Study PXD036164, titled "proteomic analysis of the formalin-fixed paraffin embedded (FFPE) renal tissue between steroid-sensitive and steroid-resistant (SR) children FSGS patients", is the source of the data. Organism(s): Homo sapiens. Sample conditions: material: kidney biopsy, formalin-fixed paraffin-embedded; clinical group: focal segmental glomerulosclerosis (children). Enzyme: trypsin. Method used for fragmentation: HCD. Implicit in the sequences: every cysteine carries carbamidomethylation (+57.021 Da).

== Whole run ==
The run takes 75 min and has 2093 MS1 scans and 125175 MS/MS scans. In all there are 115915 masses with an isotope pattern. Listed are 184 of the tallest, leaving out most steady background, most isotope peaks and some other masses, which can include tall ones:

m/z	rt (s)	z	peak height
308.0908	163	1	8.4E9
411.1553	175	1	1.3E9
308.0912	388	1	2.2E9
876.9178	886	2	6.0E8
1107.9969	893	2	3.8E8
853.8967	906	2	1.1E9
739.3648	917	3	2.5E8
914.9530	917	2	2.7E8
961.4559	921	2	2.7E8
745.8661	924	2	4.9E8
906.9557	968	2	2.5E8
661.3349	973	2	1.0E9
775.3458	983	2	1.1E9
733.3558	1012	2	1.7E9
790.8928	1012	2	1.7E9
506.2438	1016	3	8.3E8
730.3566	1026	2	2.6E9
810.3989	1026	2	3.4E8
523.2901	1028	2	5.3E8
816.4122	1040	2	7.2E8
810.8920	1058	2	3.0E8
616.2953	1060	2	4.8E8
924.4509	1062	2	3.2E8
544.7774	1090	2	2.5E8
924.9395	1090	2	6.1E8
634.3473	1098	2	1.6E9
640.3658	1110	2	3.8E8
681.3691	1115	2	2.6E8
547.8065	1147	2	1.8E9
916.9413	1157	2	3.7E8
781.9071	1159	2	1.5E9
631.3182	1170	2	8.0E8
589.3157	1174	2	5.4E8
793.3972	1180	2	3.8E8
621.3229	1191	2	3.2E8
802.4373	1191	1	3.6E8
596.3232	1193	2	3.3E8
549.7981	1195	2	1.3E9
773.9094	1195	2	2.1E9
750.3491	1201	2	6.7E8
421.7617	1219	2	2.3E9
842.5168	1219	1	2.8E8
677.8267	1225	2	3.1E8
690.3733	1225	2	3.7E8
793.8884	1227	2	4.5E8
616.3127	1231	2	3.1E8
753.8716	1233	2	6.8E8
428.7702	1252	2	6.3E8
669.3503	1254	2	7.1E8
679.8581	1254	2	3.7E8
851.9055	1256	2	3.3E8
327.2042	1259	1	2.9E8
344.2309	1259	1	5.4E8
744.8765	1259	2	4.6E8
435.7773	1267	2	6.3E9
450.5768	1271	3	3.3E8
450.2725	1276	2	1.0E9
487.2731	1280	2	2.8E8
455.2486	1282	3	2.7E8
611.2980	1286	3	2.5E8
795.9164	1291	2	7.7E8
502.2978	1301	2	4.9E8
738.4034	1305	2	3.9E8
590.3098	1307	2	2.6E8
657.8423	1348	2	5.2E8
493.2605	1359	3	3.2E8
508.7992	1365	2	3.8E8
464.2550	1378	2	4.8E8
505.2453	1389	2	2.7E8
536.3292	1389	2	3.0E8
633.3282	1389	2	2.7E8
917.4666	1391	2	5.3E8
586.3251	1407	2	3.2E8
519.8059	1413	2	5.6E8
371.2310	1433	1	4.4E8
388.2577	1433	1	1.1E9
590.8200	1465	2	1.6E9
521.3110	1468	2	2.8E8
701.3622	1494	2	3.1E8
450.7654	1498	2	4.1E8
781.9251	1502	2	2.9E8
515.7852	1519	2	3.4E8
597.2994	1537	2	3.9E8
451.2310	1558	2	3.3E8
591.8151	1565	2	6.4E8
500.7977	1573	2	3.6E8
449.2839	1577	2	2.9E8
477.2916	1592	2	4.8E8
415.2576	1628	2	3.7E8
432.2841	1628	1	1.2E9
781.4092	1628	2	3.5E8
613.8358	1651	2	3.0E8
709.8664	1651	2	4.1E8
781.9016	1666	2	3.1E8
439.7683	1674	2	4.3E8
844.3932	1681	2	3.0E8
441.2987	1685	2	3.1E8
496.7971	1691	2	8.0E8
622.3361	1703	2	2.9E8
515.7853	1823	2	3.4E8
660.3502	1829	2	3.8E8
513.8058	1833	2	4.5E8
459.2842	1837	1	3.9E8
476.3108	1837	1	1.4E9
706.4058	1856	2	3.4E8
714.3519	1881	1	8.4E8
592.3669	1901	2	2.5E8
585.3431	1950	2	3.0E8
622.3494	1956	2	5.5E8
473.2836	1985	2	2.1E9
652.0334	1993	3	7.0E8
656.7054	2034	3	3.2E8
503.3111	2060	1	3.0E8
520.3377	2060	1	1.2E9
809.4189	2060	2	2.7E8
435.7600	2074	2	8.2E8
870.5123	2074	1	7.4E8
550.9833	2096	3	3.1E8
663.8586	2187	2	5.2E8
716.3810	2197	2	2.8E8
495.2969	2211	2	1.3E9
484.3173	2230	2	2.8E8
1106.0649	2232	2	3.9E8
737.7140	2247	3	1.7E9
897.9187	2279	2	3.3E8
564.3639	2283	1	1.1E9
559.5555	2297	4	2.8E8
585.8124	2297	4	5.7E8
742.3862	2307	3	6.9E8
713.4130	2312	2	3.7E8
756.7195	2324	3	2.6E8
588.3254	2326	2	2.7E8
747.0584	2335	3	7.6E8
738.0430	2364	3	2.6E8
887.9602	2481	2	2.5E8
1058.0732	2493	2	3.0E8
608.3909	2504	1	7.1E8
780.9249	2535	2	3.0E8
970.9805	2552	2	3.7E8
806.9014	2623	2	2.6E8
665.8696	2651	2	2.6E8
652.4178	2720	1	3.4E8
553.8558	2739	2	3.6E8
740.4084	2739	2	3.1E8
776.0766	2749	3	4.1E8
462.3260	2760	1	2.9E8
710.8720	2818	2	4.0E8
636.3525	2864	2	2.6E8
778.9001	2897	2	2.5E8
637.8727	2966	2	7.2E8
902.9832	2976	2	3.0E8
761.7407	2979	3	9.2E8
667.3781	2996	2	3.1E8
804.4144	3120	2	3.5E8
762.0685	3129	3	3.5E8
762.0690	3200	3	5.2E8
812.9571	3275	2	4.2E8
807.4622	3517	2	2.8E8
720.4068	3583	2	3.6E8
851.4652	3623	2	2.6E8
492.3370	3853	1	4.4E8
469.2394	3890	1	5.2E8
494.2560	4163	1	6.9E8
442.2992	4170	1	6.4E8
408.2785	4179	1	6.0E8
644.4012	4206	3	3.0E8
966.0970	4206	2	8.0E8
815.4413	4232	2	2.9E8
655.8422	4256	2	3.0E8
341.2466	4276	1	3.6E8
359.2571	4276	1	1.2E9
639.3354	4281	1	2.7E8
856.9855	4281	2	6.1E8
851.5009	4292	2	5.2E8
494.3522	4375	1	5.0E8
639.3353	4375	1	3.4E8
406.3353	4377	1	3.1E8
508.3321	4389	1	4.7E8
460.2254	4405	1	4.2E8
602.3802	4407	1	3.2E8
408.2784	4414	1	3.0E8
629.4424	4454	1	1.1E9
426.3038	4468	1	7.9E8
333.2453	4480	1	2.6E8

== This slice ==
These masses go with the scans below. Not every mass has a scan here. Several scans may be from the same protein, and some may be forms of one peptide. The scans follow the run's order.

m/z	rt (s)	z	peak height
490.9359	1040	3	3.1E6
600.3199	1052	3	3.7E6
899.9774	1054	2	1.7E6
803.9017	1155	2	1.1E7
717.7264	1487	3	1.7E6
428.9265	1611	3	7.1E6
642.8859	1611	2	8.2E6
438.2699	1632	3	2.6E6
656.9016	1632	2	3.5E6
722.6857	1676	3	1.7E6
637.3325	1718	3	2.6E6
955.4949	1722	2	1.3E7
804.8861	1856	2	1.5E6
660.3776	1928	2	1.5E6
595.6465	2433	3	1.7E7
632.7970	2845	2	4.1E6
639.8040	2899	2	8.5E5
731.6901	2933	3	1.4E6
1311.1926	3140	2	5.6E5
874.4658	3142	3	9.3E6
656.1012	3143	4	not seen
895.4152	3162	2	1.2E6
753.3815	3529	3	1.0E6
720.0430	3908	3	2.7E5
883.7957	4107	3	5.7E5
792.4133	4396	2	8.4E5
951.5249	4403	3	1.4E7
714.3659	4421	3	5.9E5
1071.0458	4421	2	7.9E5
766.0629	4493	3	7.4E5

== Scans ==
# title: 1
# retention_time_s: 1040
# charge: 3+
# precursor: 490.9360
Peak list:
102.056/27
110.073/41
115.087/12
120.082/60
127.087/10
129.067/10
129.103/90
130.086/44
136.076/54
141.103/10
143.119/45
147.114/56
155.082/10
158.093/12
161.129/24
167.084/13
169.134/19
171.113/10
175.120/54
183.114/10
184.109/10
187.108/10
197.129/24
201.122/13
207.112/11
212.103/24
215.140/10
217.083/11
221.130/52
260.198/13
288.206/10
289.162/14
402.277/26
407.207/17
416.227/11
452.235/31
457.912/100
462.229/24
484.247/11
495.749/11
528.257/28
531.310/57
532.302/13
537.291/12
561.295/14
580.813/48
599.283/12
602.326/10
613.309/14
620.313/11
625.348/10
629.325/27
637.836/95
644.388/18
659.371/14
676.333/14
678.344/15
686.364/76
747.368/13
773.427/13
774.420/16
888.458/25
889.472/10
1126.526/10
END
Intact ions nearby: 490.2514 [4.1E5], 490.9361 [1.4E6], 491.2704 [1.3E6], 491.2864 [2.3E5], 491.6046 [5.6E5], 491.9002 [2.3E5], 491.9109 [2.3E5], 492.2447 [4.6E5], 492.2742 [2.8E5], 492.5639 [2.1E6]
Ion assignments: y1 +K at 147.114, y5 at 531.310, y6 +I at 644.388, y7 +E at 773.427, y8 +D at 888.458, y10++ +GK at 537.291, y11++ +S at 580.813, y12++ +N at 637.836, y13++ +P at 686.364, y13+++ at 457.912, b2 +VP at 197.129, b12++ at 613.309, y1-H2O at 129.103, y1-NH3 at 130.086, y12-NH3++ at 629.325, b9-NH3++ at 462.229, a2 at 169.134, internal PNSGKD at 599.283, Imm-E at 102.056
Interpretation: VPNSGKDEIE[Methyl]AAVK (20%); or VPNSGKDEIEAAVK[Methyl] (10%)
The fragments leave the site open.
From: 2-aminomuconic semialdehyde dehydrogenase (ALDH8A1, Q9H2A2), if the peptide is right

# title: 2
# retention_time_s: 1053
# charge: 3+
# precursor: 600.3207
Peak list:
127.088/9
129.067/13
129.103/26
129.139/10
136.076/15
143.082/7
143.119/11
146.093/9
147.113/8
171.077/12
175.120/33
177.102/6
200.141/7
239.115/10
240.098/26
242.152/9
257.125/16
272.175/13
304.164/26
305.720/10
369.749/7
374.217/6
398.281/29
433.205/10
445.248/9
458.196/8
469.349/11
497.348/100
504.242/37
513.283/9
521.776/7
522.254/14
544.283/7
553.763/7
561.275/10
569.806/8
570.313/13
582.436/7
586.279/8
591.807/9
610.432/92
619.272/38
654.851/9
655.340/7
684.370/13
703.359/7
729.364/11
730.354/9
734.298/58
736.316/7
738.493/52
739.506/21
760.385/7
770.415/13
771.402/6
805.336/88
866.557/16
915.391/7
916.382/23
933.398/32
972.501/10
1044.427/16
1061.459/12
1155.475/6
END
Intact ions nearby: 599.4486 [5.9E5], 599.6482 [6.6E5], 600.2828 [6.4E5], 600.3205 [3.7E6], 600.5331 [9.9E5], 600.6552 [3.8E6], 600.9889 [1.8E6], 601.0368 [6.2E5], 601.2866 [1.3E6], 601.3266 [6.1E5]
Ion assignments: y1 +R at 175.120, y2 +E at 304.164, y3 +E at 433.205, y4 +A at 504.242, y5 +D at 619.272, y6 +D at 734.298, y7 +A at 805.336, y8 +Q at 933.398, y9 +Q at 1061.459, b3 +K[Dimethyl]IQ at 398.281, b4 +V at 497.348, b5 +L at 610.432, b5++ at 305.720, b6 +Q at 738.493, b6++ at 369.749, b7 +Q at 866.557, y8-H2O at 915.391, y8-NH3 at 916.382, y8-H2O++ at 458.196, y9-NH3 at 1044.427, a1 at 129.139, a4 at 469.349, a5 at 582.436, internal IQ at 242.152, internal QQ at 257.125
Interpretation: K[Dimethyl]IQVLQQQADDAEER (50%)
From: Isoform 2 of Tropomyosin alpha-3 chain (TPM3, P06753-2) (or a close relative), if the peptide is right

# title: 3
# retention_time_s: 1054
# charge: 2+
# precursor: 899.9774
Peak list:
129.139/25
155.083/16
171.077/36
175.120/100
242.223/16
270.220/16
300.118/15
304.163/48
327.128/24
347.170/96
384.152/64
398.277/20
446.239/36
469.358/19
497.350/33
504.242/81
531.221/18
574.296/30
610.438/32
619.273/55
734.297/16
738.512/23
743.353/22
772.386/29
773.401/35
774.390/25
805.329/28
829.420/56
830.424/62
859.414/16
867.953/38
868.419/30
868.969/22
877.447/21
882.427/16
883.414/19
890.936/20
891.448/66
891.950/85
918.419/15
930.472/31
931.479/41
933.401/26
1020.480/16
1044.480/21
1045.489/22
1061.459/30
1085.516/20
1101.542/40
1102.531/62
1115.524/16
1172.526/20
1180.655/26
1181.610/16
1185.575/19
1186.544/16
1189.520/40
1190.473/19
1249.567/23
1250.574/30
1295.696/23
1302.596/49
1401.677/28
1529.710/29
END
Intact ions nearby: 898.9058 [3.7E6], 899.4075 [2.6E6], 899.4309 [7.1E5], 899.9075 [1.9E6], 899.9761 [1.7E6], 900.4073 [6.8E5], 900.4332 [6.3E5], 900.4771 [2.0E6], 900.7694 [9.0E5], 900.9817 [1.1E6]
Ion assignments: y1 +R at 175.120, y2 +E at 304.163, y4 +AE at 504.242, y5 +D at 619.273, y6 +D at 734.297, y7 +A at 805.329, y8 +Q at 933.401, y9 +Q at 1061.459, y9++ at 531.221, y10 +Q at 1189.520, y11 +L at 1302.596, y12 +V at 1401.677, y13 +Q at 1529.710, b2 +K[Dimethyl]I at 270.220, b3 +Q at 398.277, b4 +V at 497.350, b5 +L at 610.438, b10 at 1180.655, b11 +D at 1295.696, a1 at 129.139, a2 at 242.223, prec-NH3++ at 891.448, prec-NH3++ isotope at 891.950
Interpretation: K[Dimethyl]IQVLQQQADDAEER (75%); or [Dimethyl]-KIQVLQQQADDAEER (15%)
The fragments leave the site open.
From: Isoform 2 of Tropomyosin alpha-3 chain (TPM3, P06753-2) (or a close relative)

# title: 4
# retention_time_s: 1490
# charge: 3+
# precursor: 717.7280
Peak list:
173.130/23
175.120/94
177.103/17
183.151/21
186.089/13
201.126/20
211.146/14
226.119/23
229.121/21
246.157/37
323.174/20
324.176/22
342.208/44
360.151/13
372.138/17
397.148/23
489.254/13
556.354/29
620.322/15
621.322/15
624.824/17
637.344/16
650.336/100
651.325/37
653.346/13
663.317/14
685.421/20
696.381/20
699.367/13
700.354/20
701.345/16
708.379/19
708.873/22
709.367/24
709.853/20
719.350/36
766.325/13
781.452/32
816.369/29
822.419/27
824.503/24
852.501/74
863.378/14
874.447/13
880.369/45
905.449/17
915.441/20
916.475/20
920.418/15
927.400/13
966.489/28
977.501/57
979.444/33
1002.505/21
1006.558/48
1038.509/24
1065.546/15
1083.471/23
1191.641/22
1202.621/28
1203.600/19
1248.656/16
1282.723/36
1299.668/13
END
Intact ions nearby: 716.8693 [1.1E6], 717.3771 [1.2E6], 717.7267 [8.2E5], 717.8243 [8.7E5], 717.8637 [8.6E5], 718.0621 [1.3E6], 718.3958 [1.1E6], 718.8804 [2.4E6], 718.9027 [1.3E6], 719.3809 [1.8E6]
Ion assignments: y8 at 977.501, y8++ at 489.254, y10 +PQ at 1202.621, y11 +P at 1299.668, y11++ at 650.336, b6 at 556.354, b9 +PAG at 781.452, b10 +A at 852.501, a10 at 824.503, internal PAG at 226.119, internal PPQ at 323.174, internal PPQPQD at 663.317
Interpretation: VK[Methyl]ATAAPAGAPPQPQDLEFTK (35%)
From: Cytochrome b-c1 complex subunit 2, mitochondrial (UQCRC2, P22695), if the peptide is right

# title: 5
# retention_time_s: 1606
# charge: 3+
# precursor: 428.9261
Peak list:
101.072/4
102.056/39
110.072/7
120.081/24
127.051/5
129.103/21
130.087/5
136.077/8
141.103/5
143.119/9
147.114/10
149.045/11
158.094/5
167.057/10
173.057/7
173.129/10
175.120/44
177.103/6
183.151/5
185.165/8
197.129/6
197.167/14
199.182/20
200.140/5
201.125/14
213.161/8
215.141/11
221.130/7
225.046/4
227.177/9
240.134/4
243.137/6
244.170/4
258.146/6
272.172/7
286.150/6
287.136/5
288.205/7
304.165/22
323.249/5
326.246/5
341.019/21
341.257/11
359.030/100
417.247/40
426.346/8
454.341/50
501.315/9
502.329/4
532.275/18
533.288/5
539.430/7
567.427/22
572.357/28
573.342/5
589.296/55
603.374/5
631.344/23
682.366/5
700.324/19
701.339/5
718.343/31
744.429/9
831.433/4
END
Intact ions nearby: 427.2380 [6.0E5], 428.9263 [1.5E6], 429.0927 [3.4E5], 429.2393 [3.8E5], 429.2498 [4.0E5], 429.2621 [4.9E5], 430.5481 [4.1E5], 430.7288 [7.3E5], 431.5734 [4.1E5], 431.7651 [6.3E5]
Ion assignments: y1 +R at 175.120, y2 +E at 304.165, y3 +L at 417.247, y4 +D at 532.275, y5 +G at 589.296, y6 +E at 718.343, y7 +I at 831.433, b3 +KLV at 341.257, b4 +I at 454.341, b5 +I at 567.427, y1-NH3 at 158.094, y2-H2O at 286.150, y2-NH3 at 287.136, y6-H2O at 700.324, b3-H2O at 323.249, a4 at 426.346, a5 at 539.430, internal LVI at 326.246, Imm-E at 102.056
Interpretation: KLVIIEGDLER (99%)
From: Isoform 2 of Tropomyosin alpha-3 chain (TPM3, P06753-2) (or a close relative)

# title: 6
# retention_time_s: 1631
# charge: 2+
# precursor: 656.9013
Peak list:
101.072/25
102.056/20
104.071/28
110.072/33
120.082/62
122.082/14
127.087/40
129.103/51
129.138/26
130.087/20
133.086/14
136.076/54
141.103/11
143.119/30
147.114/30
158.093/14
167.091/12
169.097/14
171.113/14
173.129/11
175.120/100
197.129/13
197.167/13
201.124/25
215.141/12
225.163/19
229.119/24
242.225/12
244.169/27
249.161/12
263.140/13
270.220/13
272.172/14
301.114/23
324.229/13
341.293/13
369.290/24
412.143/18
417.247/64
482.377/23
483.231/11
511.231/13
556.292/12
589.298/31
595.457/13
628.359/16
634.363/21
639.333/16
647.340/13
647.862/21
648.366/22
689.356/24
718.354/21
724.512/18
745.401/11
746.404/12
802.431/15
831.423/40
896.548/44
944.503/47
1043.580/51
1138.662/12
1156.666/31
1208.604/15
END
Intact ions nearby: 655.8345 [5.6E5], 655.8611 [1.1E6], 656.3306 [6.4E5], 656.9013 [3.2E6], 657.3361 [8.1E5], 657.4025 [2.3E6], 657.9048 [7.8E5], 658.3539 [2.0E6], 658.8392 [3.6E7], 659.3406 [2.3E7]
Ion assignments: y1 +R at 175.120, y3 +LE at 417.247, y5 +GD at 589.298, y7 +IE at 831.423, y8 +I at 944.503, y9 +V at 1043.580, y10 +L at 1156.666, b2 +K[Dimethyl]L at 270.220, b3 +V at 369.290, b4 +I at 482.377, b5 +I at 595.457, b8 +EGD at 896.548, y1-NH3 at 158.093, a1 at 129.138, a2 at 242.225, a3 at 341.293, Imm-E at 102.056
Interpretation: K[Dimethyl]LVIIEGDLER (45%); or [Dimethyl]-KLVIIEGDLER (35%)
The fragments leave the site open.
From: Isoform 2 of Tropomyosin alpha-3 chain (TPM3, P06753-2) (or a close relative), if the peptide is right

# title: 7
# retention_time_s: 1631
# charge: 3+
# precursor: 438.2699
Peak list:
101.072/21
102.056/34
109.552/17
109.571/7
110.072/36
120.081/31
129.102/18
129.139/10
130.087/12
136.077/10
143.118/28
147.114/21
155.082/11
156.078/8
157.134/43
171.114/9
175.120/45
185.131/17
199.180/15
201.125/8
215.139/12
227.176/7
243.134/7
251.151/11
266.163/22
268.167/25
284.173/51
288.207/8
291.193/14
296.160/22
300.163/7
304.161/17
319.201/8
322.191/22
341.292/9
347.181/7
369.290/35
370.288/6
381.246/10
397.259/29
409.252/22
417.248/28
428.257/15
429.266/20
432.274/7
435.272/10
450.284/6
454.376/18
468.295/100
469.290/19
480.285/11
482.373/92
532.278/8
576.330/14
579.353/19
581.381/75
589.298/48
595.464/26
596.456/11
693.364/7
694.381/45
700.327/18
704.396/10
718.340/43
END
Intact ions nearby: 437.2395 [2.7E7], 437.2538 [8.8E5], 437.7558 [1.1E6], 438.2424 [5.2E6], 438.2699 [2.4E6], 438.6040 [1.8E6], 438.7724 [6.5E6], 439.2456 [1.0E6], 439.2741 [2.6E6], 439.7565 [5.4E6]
Relative to scan 5, this peptide measures about 28.03 Da heavier. The peaks in common include scan 5's y1, y2, y3, y4, y5 and y6. Shifted by that mass: scan 5's b3 to 369.290, b4 to 482.373, b5 to 595.464.
Ion assignments: y1 +R at 175.120, y2 +E at 304.161, y3 +L at 417.248, y4 +D at 532.278, y5 +G at 589.298, y6 +E at 718.340, b3 +K[Dimethyl]LV at 369.290, b4 +I at 482.373, b5 +I at 595.464, y6-H2O at 700.327, a1 at 129.139, a3 at 341.292, a4 at 454.376, Imm-E at 102.056
Interpretation: K[Dimethyl]LVIIEGDLER (90%)
From: Isoform 2 of Tropomyosin alpha-3 chain (TPM3, P06753-2) (or a close relative)

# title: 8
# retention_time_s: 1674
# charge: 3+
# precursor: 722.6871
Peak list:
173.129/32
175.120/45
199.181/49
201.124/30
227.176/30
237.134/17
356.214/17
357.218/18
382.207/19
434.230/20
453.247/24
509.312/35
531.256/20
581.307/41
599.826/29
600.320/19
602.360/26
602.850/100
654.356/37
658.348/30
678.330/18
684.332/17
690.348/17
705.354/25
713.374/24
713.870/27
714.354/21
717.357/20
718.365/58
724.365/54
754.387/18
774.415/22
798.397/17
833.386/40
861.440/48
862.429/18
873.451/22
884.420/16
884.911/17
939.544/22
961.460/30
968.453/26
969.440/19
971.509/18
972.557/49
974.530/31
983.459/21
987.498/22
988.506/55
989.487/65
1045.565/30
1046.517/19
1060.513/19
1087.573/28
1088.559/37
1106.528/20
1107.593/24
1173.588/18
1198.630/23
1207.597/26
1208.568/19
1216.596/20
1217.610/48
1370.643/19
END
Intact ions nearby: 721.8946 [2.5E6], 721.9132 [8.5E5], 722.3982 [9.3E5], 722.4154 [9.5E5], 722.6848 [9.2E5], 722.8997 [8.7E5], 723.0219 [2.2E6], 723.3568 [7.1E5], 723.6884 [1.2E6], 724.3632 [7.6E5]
Ion assignments: y1 +R at 175.120, y4 +TSA at 434.230, y5 +F at 581.307, y6 +H at 718.365, y7 +N[Deamidated] at 833.386, y8 +Q at 961.460, y9 +V at 1060.513, y10 +F at 1207.597, y11 +Y at 1370.643, y16++ at 983.459, b2 +VT at 201.124, b9 at 1106.528, a2 at 173.129
Interpretation: VTSEELHYFVQN[Deamidated]HFTSAR (98%)
From: Cytochrome b-c1 complex subunit 2, mitochondrial (UQCRC2, P22695)

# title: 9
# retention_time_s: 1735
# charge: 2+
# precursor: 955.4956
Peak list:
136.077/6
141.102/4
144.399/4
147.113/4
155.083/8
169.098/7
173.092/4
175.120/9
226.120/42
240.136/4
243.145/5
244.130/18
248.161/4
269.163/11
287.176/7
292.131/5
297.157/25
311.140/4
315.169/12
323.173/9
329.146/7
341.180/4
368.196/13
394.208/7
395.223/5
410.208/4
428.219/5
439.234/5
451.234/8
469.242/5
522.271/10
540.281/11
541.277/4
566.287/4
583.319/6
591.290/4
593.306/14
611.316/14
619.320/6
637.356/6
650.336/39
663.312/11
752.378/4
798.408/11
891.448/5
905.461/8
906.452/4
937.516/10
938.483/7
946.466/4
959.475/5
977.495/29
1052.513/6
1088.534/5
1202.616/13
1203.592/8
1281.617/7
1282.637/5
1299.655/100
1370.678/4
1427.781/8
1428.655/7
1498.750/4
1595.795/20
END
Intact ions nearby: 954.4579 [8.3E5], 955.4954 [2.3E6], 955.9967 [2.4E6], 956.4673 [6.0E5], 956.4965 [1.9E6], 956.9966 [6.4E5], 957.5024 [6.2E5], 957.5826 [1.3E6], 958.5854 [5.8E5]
Ion assignments: y1 +K at 147.113, y2 +T at 248.161, y3 +F at 395.223, y5 +LE at 637.356, y6 +D at 752.378, y8 +PQ at 977.495, y10 +PQ at 1202.616, y11 +P at 1299.655, y11++ at 650.336, y12 +A at 1370.678, y14 +AG at 1498.750, y15 +P at 1595.795, y15++ at 798.408, b2 +AT at 173.092, b3 +A at 244.130, b4 +A at 315.169, b7 +PAG at 540.281, b8 +A at 611.316, y8-H2O at 959.475, y9-NH3 at 1088.534, y11-NH3 at 1282.637, b2-H2O at 155.083, b3-H2O at 226.120, b4-H2O at 297.157, b5-H2O at 394.208, b7-H2O at 522.271, b8-H2O at 593.306, a8 at 583.319, prec-H2O++ at 946.466, internal AP-CO at 141.102, internal AP at 169.098, internal AAP at 240.136, internal PPQ at 323.173, internal TAAP at 341.180, internal PPQPQD at 663.312
Interpretation: ATAAPAGAPPQPQDLEFTK (98%)
From: Cytochrome b-c1 complex subunit 2, mitochondrial (UQCRC2, P22695)

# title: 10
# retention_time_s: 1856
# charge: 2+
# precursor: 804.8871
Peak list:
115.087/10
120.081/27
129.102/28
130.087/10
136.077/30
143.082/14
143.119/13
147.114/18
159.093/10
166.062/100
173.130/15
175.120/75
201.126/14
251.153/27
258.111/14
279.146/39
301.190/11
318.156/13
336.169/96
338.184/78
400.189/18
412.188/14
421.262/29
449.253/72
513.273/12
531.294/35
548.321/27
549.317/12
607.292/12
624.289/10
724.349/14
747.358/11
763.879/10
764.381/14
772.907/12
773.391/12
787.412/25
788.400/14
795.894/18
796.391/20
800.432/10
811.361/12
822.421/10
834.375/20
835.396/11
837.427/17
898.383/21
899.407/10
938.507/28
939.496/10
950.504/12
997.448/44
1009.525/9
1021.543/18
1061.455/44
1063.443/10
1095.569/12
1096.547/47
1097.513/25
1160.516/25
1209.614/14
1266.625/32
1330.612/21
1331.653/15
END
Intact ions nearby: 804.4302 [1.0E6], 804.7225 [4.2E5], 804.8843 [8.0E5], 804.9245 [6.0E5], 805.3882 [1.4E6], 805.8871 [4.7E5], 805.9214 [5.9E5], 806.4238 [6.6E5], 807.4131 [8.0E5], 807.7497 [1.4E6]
Ion assignments: y1 +R at 175.120, y2 +Y at 338.184, y5 +GPD at 607.292, y8 +SGM[Oxidation] at 898.383, y10 +VY at 1160.516, y12 +GL at 1330.612, b1 +[Formyl]-H at 166.062, b2 +I at 279.146, b3 +G at 336.169, b4 +L at 449.253, b5 +V at 548.321, y8-CH4SO at 834.375, y9-CH4SO at 997.448, y12-CH4SO at 1266.625, b3-H2O at 318.156, b8-H2O at 837.427, a2 at 251.153, Imm-Y at 136.077
Interpretation: [Formyl]-HIGLVYSGM[Oxidation]GPDYR (85%)
From: Proteasome subunit alpha type-2 (PSMA2, P25787)

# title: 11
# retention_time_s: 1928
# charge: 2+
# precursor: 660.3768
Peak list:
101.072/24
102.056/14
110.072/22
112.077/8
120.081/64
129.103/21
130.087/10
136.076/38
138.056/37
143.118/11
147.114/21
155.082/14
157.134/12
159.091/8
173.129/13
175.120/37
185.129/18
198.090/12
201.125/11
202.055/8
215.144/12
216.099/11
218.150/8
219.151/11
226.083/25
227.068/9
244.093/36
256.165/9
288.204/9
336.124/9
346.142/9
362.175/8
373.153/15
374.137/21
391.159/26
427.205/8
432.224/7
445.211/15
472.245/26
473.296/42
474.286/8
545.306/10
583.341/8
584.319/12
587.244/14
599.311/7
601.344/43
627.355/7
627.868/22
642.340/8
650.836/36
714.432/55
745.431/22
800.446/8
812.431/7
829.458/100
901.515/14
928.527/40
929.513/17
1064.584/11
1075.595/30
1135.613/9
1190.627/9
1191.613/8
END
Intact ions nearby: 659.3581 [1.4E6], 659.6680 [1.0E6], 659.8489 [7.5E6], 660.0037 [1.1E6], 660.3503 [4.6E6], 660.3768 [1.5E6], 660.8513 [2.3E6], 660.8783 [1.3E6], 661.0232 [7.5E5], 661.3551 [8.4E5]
Ion assignments: y1 +R at 175.120, y3 +QE at 432.224, y4 +L at 545.306, y6 +SI at 745.431, y7 +K[Formyl] at 901.515, y8 +Y at 1064.584, y9 +A at 1135.613, b2 +IA at 185.129, b3 +A at 256.165, a2 at 157.134, Imm-Q at 101.072, Imm-E at 102.056, Imm-Y at 136.076
Interpretation: IAAYK[Formyl]SILQER (75%)
From: X-ray repair cross-complementing protein 5 (XRCC5, P13010), if the peptide is right

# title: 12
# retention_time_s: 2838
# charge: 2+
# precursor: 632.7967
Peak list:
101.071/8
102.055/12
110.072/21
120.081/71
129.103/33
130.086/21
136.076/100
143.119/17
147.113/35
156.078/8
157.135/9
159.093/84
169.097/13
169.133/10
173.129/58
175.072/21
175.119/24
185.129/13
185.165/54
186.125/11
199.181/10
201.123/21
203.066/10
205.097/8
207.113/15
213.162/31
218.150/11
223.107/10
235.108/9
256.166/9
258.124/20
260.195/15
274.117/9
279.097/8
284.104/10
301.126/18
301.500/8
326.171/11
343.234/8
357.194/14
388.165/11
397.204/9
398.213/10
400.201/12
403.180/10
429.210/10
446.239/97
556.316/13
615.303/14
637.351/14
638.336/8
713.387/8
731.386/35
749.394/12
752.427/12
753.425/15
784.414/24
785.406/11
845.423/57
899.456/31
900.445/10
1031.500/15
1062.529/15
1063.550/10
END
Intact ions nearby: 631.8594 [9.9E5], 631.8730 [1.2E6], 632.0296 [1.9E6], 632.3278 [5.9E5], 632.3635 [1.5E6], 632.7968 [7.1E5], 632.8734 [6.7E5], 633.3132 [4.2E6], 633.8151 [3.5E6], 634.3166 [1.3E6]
Ion assignments: y1 +K at 147.113, y2 +I at 260.195, y5 +FTE at 637.351, y6 +F at 784.414, y7 +D at 899.456, y8 +Y at 1062.529, b2 +DS at 203.066, y1-H2O at 129.103, y1-NH3 at 130.086, a2 at 175.072, Imm-E at 102.055, Imm-F at 120.081, Imm-Y at 136.076
Interpretation: DSYDFFTEIK (99%)
From: 2-aminomuconic semialdehyde dehydrogenase (ALDH8A1, Q9H2A2)
Another precursor seems to contribute: FSWNVWPSSR (2+, m/z 633.31): y1 at 175.119, b2 at 235.108, y4 at 446.239, y6 at 731.386, y7 at 845.423, y8 at 1031.500

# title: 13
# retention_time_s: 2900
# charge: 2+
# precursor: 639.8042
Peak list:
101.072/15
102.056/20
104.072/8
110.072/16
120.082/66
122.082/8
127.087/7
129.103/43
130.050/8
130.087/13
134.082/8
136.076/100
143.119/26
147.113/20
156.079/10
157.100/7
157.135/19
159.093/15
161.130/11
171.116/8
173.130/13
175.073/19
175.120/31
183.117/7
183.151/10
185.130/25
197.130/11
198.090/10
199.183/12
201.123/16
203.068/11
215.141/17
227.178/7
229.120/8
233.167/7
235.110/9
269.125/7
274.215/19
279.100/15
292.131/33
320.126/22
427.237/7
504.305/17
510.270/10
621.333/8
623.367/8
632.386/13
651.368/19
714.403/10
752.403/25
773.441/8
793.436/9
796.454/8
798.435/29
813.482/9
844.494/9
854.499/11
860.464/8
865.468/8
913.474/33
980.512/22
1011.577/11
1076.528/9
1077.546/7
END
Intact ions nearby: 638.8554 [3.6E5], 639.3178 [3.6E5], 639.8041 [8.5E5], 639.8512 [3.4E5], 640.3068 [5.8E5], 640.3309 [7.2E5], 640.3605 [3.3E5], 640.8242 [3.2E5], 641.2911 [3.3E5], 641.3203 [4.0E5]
Relative to scan 12, this peptide measures about 14.02 Da heavier. Recurring here: that scan's b2 and y1. Moved by the same mass: that scan's y5 to 651.368, y6 to 798.435, y7 to 913.474, y8 to 1076.528.
Ion assignments: y1 +K at 147.113, y4 +TE[Methyl]I at 504.305, y5 +F at 651.368, y6 +F at 798.435, y7 +D at 913.474, y8 +Y at 1076.528, b2 +DS at 203.068, y1-H2O at 129.103, y1-NH3 at 130.087, a2 at 175.073, Imm-F at 120.082, Imm-Y at 136.076
Interpretation: DSYDFFTE[Methyl]IK (55%); or DSYDFFTEIK[Methyl] (5%)
The fragments leave the site open.
From: 2-aminomuconic semialdehyde dehydrogenase (ALDH8A1, Q9H2A2), if the peptide is right

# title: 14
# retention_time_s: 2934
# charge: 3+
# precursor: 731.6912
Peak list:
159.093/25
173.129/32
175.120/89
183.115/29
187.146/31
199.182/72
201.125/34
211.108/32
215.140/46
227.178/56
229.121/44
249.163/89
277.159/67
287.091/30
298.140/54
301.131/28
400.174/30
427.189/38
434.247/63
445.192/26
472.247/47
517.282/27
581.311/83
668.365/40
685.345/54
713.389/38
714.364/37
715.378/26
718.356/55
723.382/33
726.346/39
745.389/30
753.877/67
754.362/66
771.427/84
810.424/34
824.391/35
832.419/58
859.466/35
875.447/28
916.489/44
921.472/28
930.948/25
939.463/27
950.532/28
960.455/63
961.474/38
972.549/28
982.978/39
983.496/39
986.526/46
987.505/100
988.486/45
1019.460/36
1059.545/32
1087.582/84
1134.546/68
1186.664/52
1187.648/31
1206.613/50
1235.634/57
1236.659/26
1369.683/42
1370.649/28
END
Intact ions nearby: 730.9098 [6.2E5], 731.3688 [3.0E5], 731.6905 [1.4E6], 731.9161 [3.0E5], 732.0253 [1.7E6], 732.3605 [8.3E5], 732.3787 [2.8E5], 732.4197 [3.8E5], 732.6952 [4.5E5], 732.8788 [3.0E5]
Ion assignments: y1 +R at 175.120, y4 +TSA at 434.247, y5 +F at 581.311, y7 +NH at 832.419, y9 +VQ at 1059.545, y10 +F at 1206.613, y11 +Y at 1369.683, y11++ at 685.345, y12++ +H at 753.877, y13++ +L at 810.424, y15++ +EE at 939.463, y16++ +S at 982.978, b2 +[Formyl]-VT at 229.121, b4 +SE at 445.192, b7 +ELH at 824.391, b15++ at 930.948, b2-H2O at 211.108, b3-H2O at 298.140, b4-H2O at 427.189, a2 at 201.125
Interpretation: [Formyl]-VTSEELHYFVQNHFTSAR (90%)
From: Cytochrome b-c1 complex subunit 2, mitochondrial (UQCRC2, P22695)

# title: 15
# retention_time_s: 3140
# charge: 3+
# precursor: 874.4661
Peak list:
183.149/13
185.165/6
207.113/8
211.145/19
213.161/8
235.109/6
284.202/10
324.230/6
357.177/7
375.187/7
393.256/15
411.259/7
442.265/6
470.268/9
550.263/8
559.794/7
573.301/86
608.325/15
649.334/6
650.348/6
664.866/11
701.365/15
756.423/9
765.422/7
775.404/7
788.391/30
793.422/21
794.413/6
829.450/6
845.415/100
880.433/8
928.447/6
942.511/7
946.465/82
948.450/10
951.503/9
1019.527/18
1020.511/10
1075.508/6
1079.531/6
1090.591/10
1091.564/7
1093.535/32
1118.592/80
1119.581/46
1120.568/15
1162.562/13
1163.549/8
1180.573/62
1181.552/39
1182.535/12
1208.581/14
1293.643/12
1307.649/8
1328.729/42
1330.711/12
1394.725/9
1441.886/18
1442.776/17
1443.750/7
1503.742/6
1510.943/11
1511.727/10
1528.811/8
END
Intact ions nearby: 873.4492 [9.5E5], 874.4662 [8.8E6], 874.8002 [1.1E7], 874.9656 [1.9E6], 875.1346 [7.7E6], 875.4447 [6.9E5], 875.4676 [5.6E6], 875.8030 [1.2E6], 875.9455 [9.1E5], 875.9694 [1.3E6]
Ion assignments: y5 at 573.301, y6 +Q at 701.365, y7 +S at 788.391, y8 +G at 845.415, y9 +T at 946.465, y10 +F at 1093.535, y11 +S at 1180.573, y12 +I at 1293.643, b4 at 357.177, b5 +L at 470.268, b8 +VSH at 793.422, b10 +PE at 1019.527, b11 +V at 1118.592, b11++ at 559.794, b12++ +P at 608.325, b13 +L at 1328.729, b13++ at 664.866, y9-H2O at 928.447, y10-H2O at 1075.508, y11-H2O at 1162.562, y11-NH3 at 1163.549, b8-H2O at 775.404, b16-H2O++ at 829.450, a5 at 442.265, a11 at 1090.591, internal PL-CO at 183.149, internal LV-CO at 185.165, internal SF-CO at 207.113, internal PL at 211.145, internal LV at 213.161, internal SF at 235.109, internal PLI at 324.230, internal PLIS at 411.259
Interpretation: VGEALVSHPEVPLISFTGSQPTAER (99%)
From: 2-aminomuconic semialdehyde dehydrogenase (ALDH8A1, Q9H2A2)

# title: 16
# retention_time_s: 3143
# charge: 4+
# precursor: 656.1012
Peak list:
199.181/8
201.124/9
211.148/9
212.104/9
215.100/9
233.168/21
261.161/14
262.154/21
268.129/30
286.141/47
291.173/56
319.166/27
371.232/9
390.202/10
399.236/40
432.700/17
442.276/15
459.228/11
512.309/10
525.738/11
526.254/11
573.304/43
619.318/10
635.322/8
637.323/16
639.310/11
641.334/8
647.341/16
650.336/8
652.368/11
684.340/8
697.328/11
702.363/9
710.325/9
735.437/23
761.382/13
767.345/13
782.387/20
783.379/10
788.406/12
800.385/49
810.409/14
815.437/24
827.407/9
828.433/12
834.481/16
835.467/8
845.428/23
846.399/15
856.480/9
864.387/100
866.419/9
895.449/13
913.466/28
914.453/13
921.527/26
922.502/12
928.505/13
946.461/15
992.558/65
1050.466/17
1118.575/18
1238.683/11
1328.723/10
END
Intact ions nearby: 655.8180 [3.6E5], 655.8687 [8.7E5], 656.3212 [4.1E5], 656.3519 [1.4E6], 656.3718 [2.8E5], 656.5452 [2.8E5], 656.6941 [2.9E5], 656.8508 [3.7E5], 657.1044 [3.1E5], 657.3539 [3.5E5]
Same neutral mass as scan 15, at another charge and at about the same time. Recurring here: that scan's b11, b13, y5, y8 and y9.
Ion assignments: y5 at 573.304, y8 +GSQ at 845.428, y9 +T at 946.461, b3 +VGE at 286.141, b11 at 1118.575, b13 +PL at 1328.723, y4-NH3 at 459.228, y6-NH3 at 684.340, y8-H2O at 827.407, b3-H2O at 268.129
Interpretation: VGEALVSHPEVPLISFTGSQPTAER (90%)
From: 2-aminomuconic semialdehyde dehydrogenase (ALDH8A1, Q9H2A2)

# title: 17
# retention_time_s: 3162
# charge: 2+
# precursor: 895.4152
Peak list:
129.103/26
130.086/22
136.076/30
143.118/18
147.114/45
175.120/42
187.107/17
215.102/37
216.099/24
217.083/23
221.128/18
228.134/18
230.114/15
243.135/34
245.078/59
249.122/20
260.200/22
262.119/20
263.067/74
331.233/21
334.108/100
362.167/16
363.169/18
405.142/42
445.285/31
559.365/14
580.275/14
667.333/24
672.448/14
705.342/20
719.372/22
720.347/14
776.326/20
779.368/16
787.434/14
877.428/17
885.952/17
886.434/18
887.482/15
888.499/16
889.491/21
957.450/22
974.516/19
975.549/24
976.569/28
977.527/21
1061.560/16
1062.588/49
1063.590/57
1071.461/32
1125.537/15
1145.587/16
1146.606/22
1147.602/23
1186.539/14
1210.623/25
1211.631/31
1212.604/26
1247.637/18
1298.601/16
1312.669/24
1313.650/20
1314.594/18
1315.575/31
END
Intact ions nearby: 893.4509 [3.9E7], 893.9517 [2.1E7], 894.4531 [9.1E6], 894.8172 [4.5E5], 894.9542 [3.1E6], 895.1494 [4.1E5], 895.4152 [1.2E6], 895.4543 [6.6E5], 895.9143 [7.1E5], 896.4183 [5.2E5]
Ion assignments: y6 at 719.372, y8 +HT at 957.450, b2 +[Formyl]-SM[Oxidation] at 263.067, b3 +A at 334.108, b4 +A at 405.142, b8 at 776.326, b11 +GHT at 1071.461, b13 +PF at 1315.575, y2-H2O at 243.135, y14-NH3++ at 720.347, internal ASG at 216.099, internal AAS at 230.114
Interpretation: [Formyl]-SM[Oxidation]AASGNLGHTPFVDEL (40%)
From: Cytochrome b-c1 complex subunit 2, mitochondrial (UQCRC2, P22695), if the peptide is right

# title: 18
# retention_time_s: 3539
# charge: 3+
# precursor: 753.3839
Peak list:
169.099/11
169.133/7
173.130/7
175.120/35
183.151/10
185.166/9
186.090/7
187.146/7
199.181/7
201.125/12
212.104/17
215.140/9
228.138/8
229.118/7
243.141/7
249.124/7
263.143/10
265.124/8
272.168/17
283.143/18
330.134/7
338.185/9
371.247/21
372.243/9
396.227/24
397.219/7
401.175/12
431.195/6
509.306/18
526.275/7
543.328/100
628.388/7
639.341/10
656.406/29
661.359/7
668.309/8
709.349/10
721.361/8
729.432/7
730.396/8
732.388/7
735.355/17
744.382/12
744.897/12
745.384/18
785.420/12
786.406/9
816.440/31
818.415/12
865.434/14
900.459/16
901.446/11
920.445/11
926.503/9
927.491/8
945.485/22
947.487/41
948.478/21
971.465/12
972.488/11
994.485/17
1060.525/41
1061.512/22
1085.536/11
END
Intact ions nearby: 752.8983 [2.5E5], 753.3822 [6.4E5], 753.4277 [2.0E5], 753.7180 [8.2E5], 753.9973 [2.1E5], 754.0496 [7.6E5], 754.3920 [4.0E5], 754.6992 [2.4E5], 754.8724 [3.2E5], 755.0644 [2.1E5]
Ion assignments: y1 +R at 175.120, y5 at 543.328, y5++ at 272.168, y6 +I at 656.406, y7 +C at 816.440, y8 +E at 945.485, y9 +D at 1060.525, b2 +NP at 212.104, b3 +A at 283.143, b4 +I at 396.227, b5 +I at 509.306, b7 +FE at 785.420, b8 +D at 900.459, b10 +AN at 1085.536, y8-H2O at 927.491, b6-NH3 at 639.341, internal PA at 169.099, internal TV-CO at 173.130, internal AN at 186.090, internal TV at 201.125, internal NL at 228.138, internal LD at 229.118
Interpretation: NPAIIFEDANLDECIPATVR (99%)
From: 2-aminomuconic semialdehyde dehydrogenase (ALDH8A1, Q9H2A2)

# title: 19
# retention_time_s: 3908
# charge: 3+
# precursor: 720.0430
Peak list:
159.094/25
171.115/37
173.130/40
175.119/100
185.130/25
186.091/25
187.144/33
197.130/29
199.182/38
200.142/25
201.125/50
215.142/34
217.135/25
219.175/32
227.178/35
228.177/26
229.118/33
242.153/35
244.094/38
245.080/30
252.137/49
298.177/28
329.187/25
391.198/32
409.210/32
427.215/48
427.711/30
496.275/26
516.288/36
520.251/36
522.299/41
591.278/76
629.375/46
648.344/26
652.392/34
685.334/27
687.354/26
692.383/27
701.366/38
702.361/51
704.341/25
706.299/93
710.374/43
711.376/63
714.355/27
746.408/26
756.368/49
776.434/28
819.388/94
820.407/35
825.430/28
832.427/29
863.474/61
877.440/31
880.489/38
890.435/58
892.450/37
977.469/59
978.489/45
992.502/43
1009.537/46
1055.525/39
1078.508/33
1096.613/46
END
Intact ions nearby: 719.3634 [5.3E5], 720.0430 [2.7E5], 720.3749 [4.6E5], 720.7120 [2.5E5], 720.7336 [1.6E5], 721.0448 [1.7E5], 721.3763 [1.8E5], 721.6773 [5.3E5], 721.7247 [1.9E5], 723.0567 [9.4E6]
Ion assignments: y1 +R at 175.119, y3 +SE at 391.198, y5 +AE at 591.278, y6 +D at 706.299, y7 +L at 819.388, y8 +A at 890.435, y9 +S at 977.469, y10 +T at 1078.508, b6 at 652.392, b9 +LDE at 1009.537, b4-NH3 at 409.210, b5-NH3 at 522.299, b8-NH3 at 863.474, prec-NH3+++ at 714.355, internal PTV at 298.177
Interpretation: QPTVLILDEATSALDAESER (99%)
From: Mitochondrial potassium channel ATP-binding subunit (ABCB8, Q9NUT2)

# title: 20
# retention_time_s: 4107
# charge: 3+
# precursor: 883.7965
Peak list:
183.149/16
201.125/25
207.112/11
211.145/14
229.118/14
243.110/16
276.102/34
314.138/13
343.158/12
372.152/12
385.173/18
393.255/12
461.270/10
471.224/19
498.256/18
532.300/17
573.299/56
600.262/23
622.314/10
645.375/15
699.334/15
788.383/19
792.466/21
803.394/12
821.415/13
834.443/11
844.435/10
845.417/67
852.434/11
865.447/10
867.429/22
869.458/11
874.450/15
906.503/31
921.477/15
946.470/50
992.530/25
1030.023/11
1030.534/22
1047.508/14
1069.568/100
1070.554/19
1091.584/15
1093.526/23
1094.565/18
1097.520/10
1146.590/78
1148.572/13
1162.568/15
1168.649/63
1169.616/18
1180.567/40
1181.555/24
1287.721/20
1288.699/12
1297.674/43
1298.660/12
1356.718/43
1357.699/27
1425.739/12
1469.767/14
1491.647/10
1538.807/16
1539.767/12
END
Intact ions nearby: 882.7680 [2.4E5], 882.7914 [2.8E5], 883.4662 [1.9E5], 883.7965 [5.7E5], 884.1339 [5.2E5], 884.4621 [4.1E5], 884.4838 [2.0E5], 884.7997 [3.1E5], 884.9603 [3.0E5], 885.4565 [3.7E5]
Against scan 15, this peptide measures about 27.99 Da heavier. Shared peaks include that scan's y5, y7, y8, y9, y10 and y11. Moved by the same mass: that scan's b4 to 385.173, b5 to 498.256, b8 to 821.415, b10 to 1047.508, b11 to 1146.590.
Ion assignments: y5 at 573.299, y7 +SQ at 788.383, y8 +G at 845.417, y9 +T at 946.470, y10 +F at 1093.526, y11 +S at 1180.567, b3 +[Formyl]-VGE at 314.138, b4 +A at 385.173, b5 +L at 498.256, b8 +VSH at 821.415, b10 +PE at 1047.508, b11 +V at 1146.590, b12++ +P at 622.314, b13 +L at 1356.718, y11-H2O at 1162.568, b8-H2O at 803.394, b15-H2O at 1538.807, b20-H2O++ at 1030.023, b20-NH3++ at 1030.534
Interpretation: [Formyl]-VGEALVSHPEVPLISFTGSQPTAER (60%)
From: 2-aminomuconic semialdehyde dehydrogenase (ALDH8A1, Q9H2A2), if the peptide is right

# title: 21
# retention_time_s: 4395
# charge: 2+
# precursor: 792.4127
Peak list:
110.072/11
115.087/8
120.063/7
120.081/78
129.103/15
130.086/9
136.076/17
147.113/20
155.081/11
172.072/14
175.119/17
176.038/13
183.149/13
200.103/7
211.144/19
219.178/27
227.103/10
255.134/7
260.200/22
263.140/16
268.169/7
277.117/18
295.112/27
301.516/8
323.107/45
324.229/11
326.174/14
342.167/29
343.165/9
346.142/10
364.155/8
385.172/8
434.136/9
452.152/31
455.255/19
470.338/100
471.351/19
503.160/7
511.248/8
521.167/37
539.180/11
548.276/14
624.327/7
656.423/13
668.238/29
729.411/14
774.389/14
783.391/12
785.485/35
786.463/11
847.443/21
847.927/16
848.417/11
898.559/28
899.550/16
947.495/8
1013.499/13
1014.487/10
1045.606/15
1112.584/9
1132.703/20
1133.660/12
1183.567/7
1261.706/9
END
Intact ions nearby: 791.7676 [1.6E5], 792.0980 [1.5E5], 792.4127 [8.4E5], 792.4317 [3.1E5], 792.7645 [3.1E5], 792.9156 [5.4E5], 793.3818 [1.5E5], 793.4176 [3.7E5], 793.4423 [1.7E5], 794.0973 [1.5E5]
Ion assignments: y1 +K at 147.113, y2 +L at 260.200, y4 +PL at 470.338, y6 +SV at 656.423, y7 +E at 785.485, y8 +I at 898.559, y11 +ESF at 1261.706, b1 +[Formyl]-M[Oxidation] at 176.038, b2 +F at 323.107, b3 +E at 452.152, b4 +S at 539.180, y1-H2O at 129.103, y1-NH3 at 130.086, b3-H2O at 434.136, b4-H2O at 521.167, b5-H2O at 668.238, a2 at 295.112, prec-H2O++ at 783.391, internal PL-CO at 183.149, internal PL at 211.144, internal FE at 277.117, internal PLL at 324.229, internal FES-H2O at 346.142, internal FES at 364.155, Imm-F at 120.081
Interpretation: [Formyl]-M[Oxidation]FESFIESVPLLK (90%)
From: cAMP-dependent protein kinase type II-alpha regulatory subunit (PRKAR2A, P13861)

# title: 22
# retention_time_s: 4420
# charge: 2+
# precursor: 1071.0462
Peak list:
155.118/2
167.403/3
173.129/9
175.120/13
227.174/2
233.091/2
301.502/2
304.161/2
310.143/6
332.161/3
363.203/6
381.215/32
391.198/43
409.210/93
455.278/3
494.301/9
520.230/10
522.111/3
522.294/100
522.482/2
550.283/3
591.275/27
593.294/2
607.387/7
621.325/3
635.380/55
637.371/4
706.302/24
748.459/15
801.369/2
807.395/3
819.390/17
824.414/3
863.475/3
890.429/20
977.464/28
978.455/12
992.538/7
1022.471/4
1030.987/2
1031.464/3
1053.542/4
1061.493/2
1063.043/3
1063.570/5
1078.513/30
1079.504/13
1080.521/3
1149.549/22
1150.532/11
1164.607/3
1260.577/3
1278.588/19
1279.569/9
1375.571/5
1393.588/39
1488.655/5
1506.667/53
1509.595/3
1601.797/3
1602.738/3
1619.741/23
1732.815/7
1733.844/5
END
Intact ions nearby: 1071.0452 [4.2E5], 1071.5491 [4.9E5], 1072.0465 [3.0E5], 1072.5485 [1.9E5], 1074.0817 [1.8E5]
Relative to scan 19, this peptide measures about 17.03 Da lighter. Recurring here: that scan's y1, y3, y5, y6, y7, y8, y9 and y10.
Ion assignments: y1 +R at 175.120, y2 +E at 304.161, y3 +S at 391.198, y4 +E at 520.230, y5 +A at 591.275, y6 +D at 706.302, y7 +L at 819.390, y8 +A at 890.429, y9 +S at 977.464, y10 +T at 1078.513, y11 +A at 1149.549, y12 +E at 1278.588, y13 +D at 1393.588, y14 +L at 1506.667, b3 +[Gln->pyro-Glu]-QPT at 310.143, b4 +V at 409.210, b5 +L at 522.294, b6 +I at 635.380, b7 +L at 748.459, b8 +D at 863.475, b9 +E at 992.538, b10 +A at 1063.570, b11 +T at 1164.607, y7-H2O at 801.369, y10-NH3 at 1061.493, y12-H2O at 1260.577, y13-H2O at 1375.571, y14-H2O at 1488.655, y15-NH3 at 1602.738, b17-NH3 at 1733.844, a4 at 381.215, a5 at 494.301, a6 at 607.387, internal LI at 227.174
Interpretation: [Gln->pyro-Glu]-QPTVLILDEATSALDAESER (99%)
From: Mitochondrial potassium channel ATP-binding subunit (ABCB8, Q9NUT2)

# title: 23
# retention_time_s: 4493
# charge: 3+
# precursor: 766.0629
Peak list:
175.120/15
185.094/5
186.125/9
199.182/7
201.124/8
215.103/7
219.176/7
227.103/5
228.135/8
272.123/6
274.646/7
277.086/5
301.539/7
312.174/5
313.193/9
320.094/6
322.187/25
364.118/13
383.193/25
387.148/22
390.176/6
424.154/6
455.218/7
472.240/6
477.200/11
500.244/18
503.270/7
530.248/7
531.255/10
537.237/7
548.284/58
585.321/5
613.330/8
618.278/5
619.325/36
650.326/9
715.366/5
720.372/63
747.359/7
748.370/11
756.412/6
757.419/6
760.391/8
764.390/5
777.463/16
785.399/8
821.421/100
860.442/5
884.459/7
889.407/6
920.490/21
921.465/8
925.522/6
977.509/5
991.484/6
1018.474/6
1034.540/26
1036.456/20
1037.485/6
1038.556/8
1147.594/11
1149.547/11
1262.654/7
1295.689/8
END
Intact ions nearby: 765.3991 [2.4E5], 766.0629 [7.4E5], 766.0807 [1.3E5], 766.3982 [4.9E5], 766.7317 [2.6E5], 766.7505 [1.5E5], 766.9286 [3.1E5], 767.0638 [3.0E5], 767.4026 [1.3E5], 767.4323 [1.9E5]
Ion assignments: y1 +R at 175.120, y2 +F at 322.187, y4 +PE at 548.284, y4++ at 274.646, y5 +A at 619.325, y6 +T at 720.372, y7 +T at 821.421, y8 +V at 920.490, y9 +N at 1034.540, y10 +L at 1147.594, b3 +GDV at 272.123, b4 +D at 387.148, b5 +I at 500.244, b6 +L at 613.330, b8 +M[Oxidation]E at 889.407, b9 +F at 1036.456, b10 +L at 1149.547, b11 +L at 1262.654, y4-NH3 at 531.255, b9-H2O at 1018.474, a5 at 472.240, prec-NH3+++ at 760.391, internal VT at 201.124, internal DV at 215.103, internal PE at 227.103, internal LN at 228.135, internal M[Oxidation]E at 277.086, internal M[Oxidation]EF at 424.154, internal LM[Oxidation]EF at 537.237
Interpretation: GDVDILM[Oxidation]EFLLNVTTAPEFR (99%)
From: Cytochrome b-c1 complex subunit 2, mitochondrial (UQCRC2, P22695)

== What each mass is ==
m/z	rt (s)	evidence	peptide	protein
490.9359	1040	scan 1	VPNSGKDEIE[Methyl]AAVK (only a guess)	ALDH8A1, if the peptide is right
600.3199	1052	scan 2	K[Dimethyl]IQVLQQQADDAEER (uncertain)	TPM3 (or a close relative), if the peptide is right
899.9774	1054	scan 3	K[Dimethyl]IQVLQQQADDAEER (site uncertain)	TPM3 (or a close relative)
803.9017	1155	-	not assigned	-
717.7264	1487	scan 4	VK[Methyl]ATAAPAGAPPQPQDLEFTK (only a guess)	UQCRC2, if the peptide is right
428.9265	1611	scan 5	KLVIIEGDLER	TPM3 (or a close relative)
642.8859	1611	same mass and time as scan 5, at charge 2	KLVIIEGDLER	TPM3 (or a close relative)
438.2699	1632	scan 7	K[Dimethyl]LVIIEGDLER	TPM3 (or a close relative)
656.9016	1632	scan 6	K[Dimethyl]LVIIEGDLER (only a guess)	TPM3 (or a close relative), if the peptide is right
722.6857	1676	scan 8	VTSEELHYFVQN[Deamidated]HFTSAR	UQCRC2
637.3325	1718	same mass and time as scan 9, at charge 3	ATAAPAGAPPQPQDLEFTK	UQCRC2
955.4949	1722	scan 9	ATAAPAGAPPQPQDLEFTK	UQCRC2
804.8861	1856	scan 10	[Formyl]-HIGLVYSGM[Oxidation]GPDYR	PSMA2
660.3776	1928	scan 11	IAAYK[Formyl]SILQER (uncertain)	XRCC5, if the peptide is right
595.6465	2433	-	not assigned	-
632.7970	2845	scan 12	DSYDFFTEIK	ALDH8A1
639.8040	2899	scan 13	DSYDFFTE[Methyl]IK (uncertain)	ALDH8A1, if the peptide is right
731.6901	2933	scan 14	[Formyl]-VTSEELHYFVQNHFTSAR	UQCRC2
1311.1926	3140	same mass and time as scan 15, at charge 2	VGEALVSHPEVPLISFTGSQPTAER	ALDH8A1
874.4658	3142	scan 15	VGEALVSHPEVPLISFTGSQPTAER	ALDH8A1
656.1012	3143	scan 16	VGEALVSHPEVPLISFTGSQPTAER	ALDH8A1
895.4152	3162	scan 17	[Formyl]-SM[Oxidation]AASGNLGHTPFVDEL (only a guess)	UQCRC2, if the peptide is right
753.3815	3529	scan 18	NPAIIFEDANLDECIPATVR	ALDH8A1
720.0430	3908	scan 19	QPTVLILDEATSALDAESER	ABCB8
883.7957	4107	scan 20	[Formyl]-VGEALVSHPEVPLISFTGSQPTAER (uncertain)	ALDH8A1, if the peptide is right
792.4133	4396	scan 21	[Formyl]-M[Oxidation]FESFIESVPLLK	PRKAR2A
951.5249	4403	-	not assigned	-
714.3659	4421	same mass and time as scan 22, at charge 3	[Gln->pyro-Glu]-QPTVLILDEATSALDAESER	ABCB8
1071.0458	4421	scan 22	[Gln->pyro-Glu]-QPTVLILDEATSALDAESER	ABCB8
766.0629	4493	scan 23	GDVDILM[Oxidation]EFLLNVTTAPEFR	UQCRC2

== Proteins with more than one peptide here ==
- Scans 3, 5 and 7: 2 peptides of Isoform 2 of Tropomyosin alpha-3 chain (TPM3, P06753-2). These scans cover residues 13-27 and 132-142 of its 248 residues. Each could also come from a close relative. Scans 2 and 6 may belong here too.
- Scans 8, 9, 14 and 23: 3 peptides of Cytochrome b-c1 complex subunit 2, mitochondrial (UQCRC2, P22695). These scans cover residues 24-42, 128-147 and 200-217 of its 453 residues. Scans 4 and 17 may belong here too.
- Scans 12, 15, 16 and 18: 3 peptides of 2-aminomuconic semialdehyde dehydrogenase (ALDH8A1, Q9H2A2). These scans cover residues 214-238, 258-277 and 472-481 of its 487 residues. Scans 1, 13 and 20 may belong here too.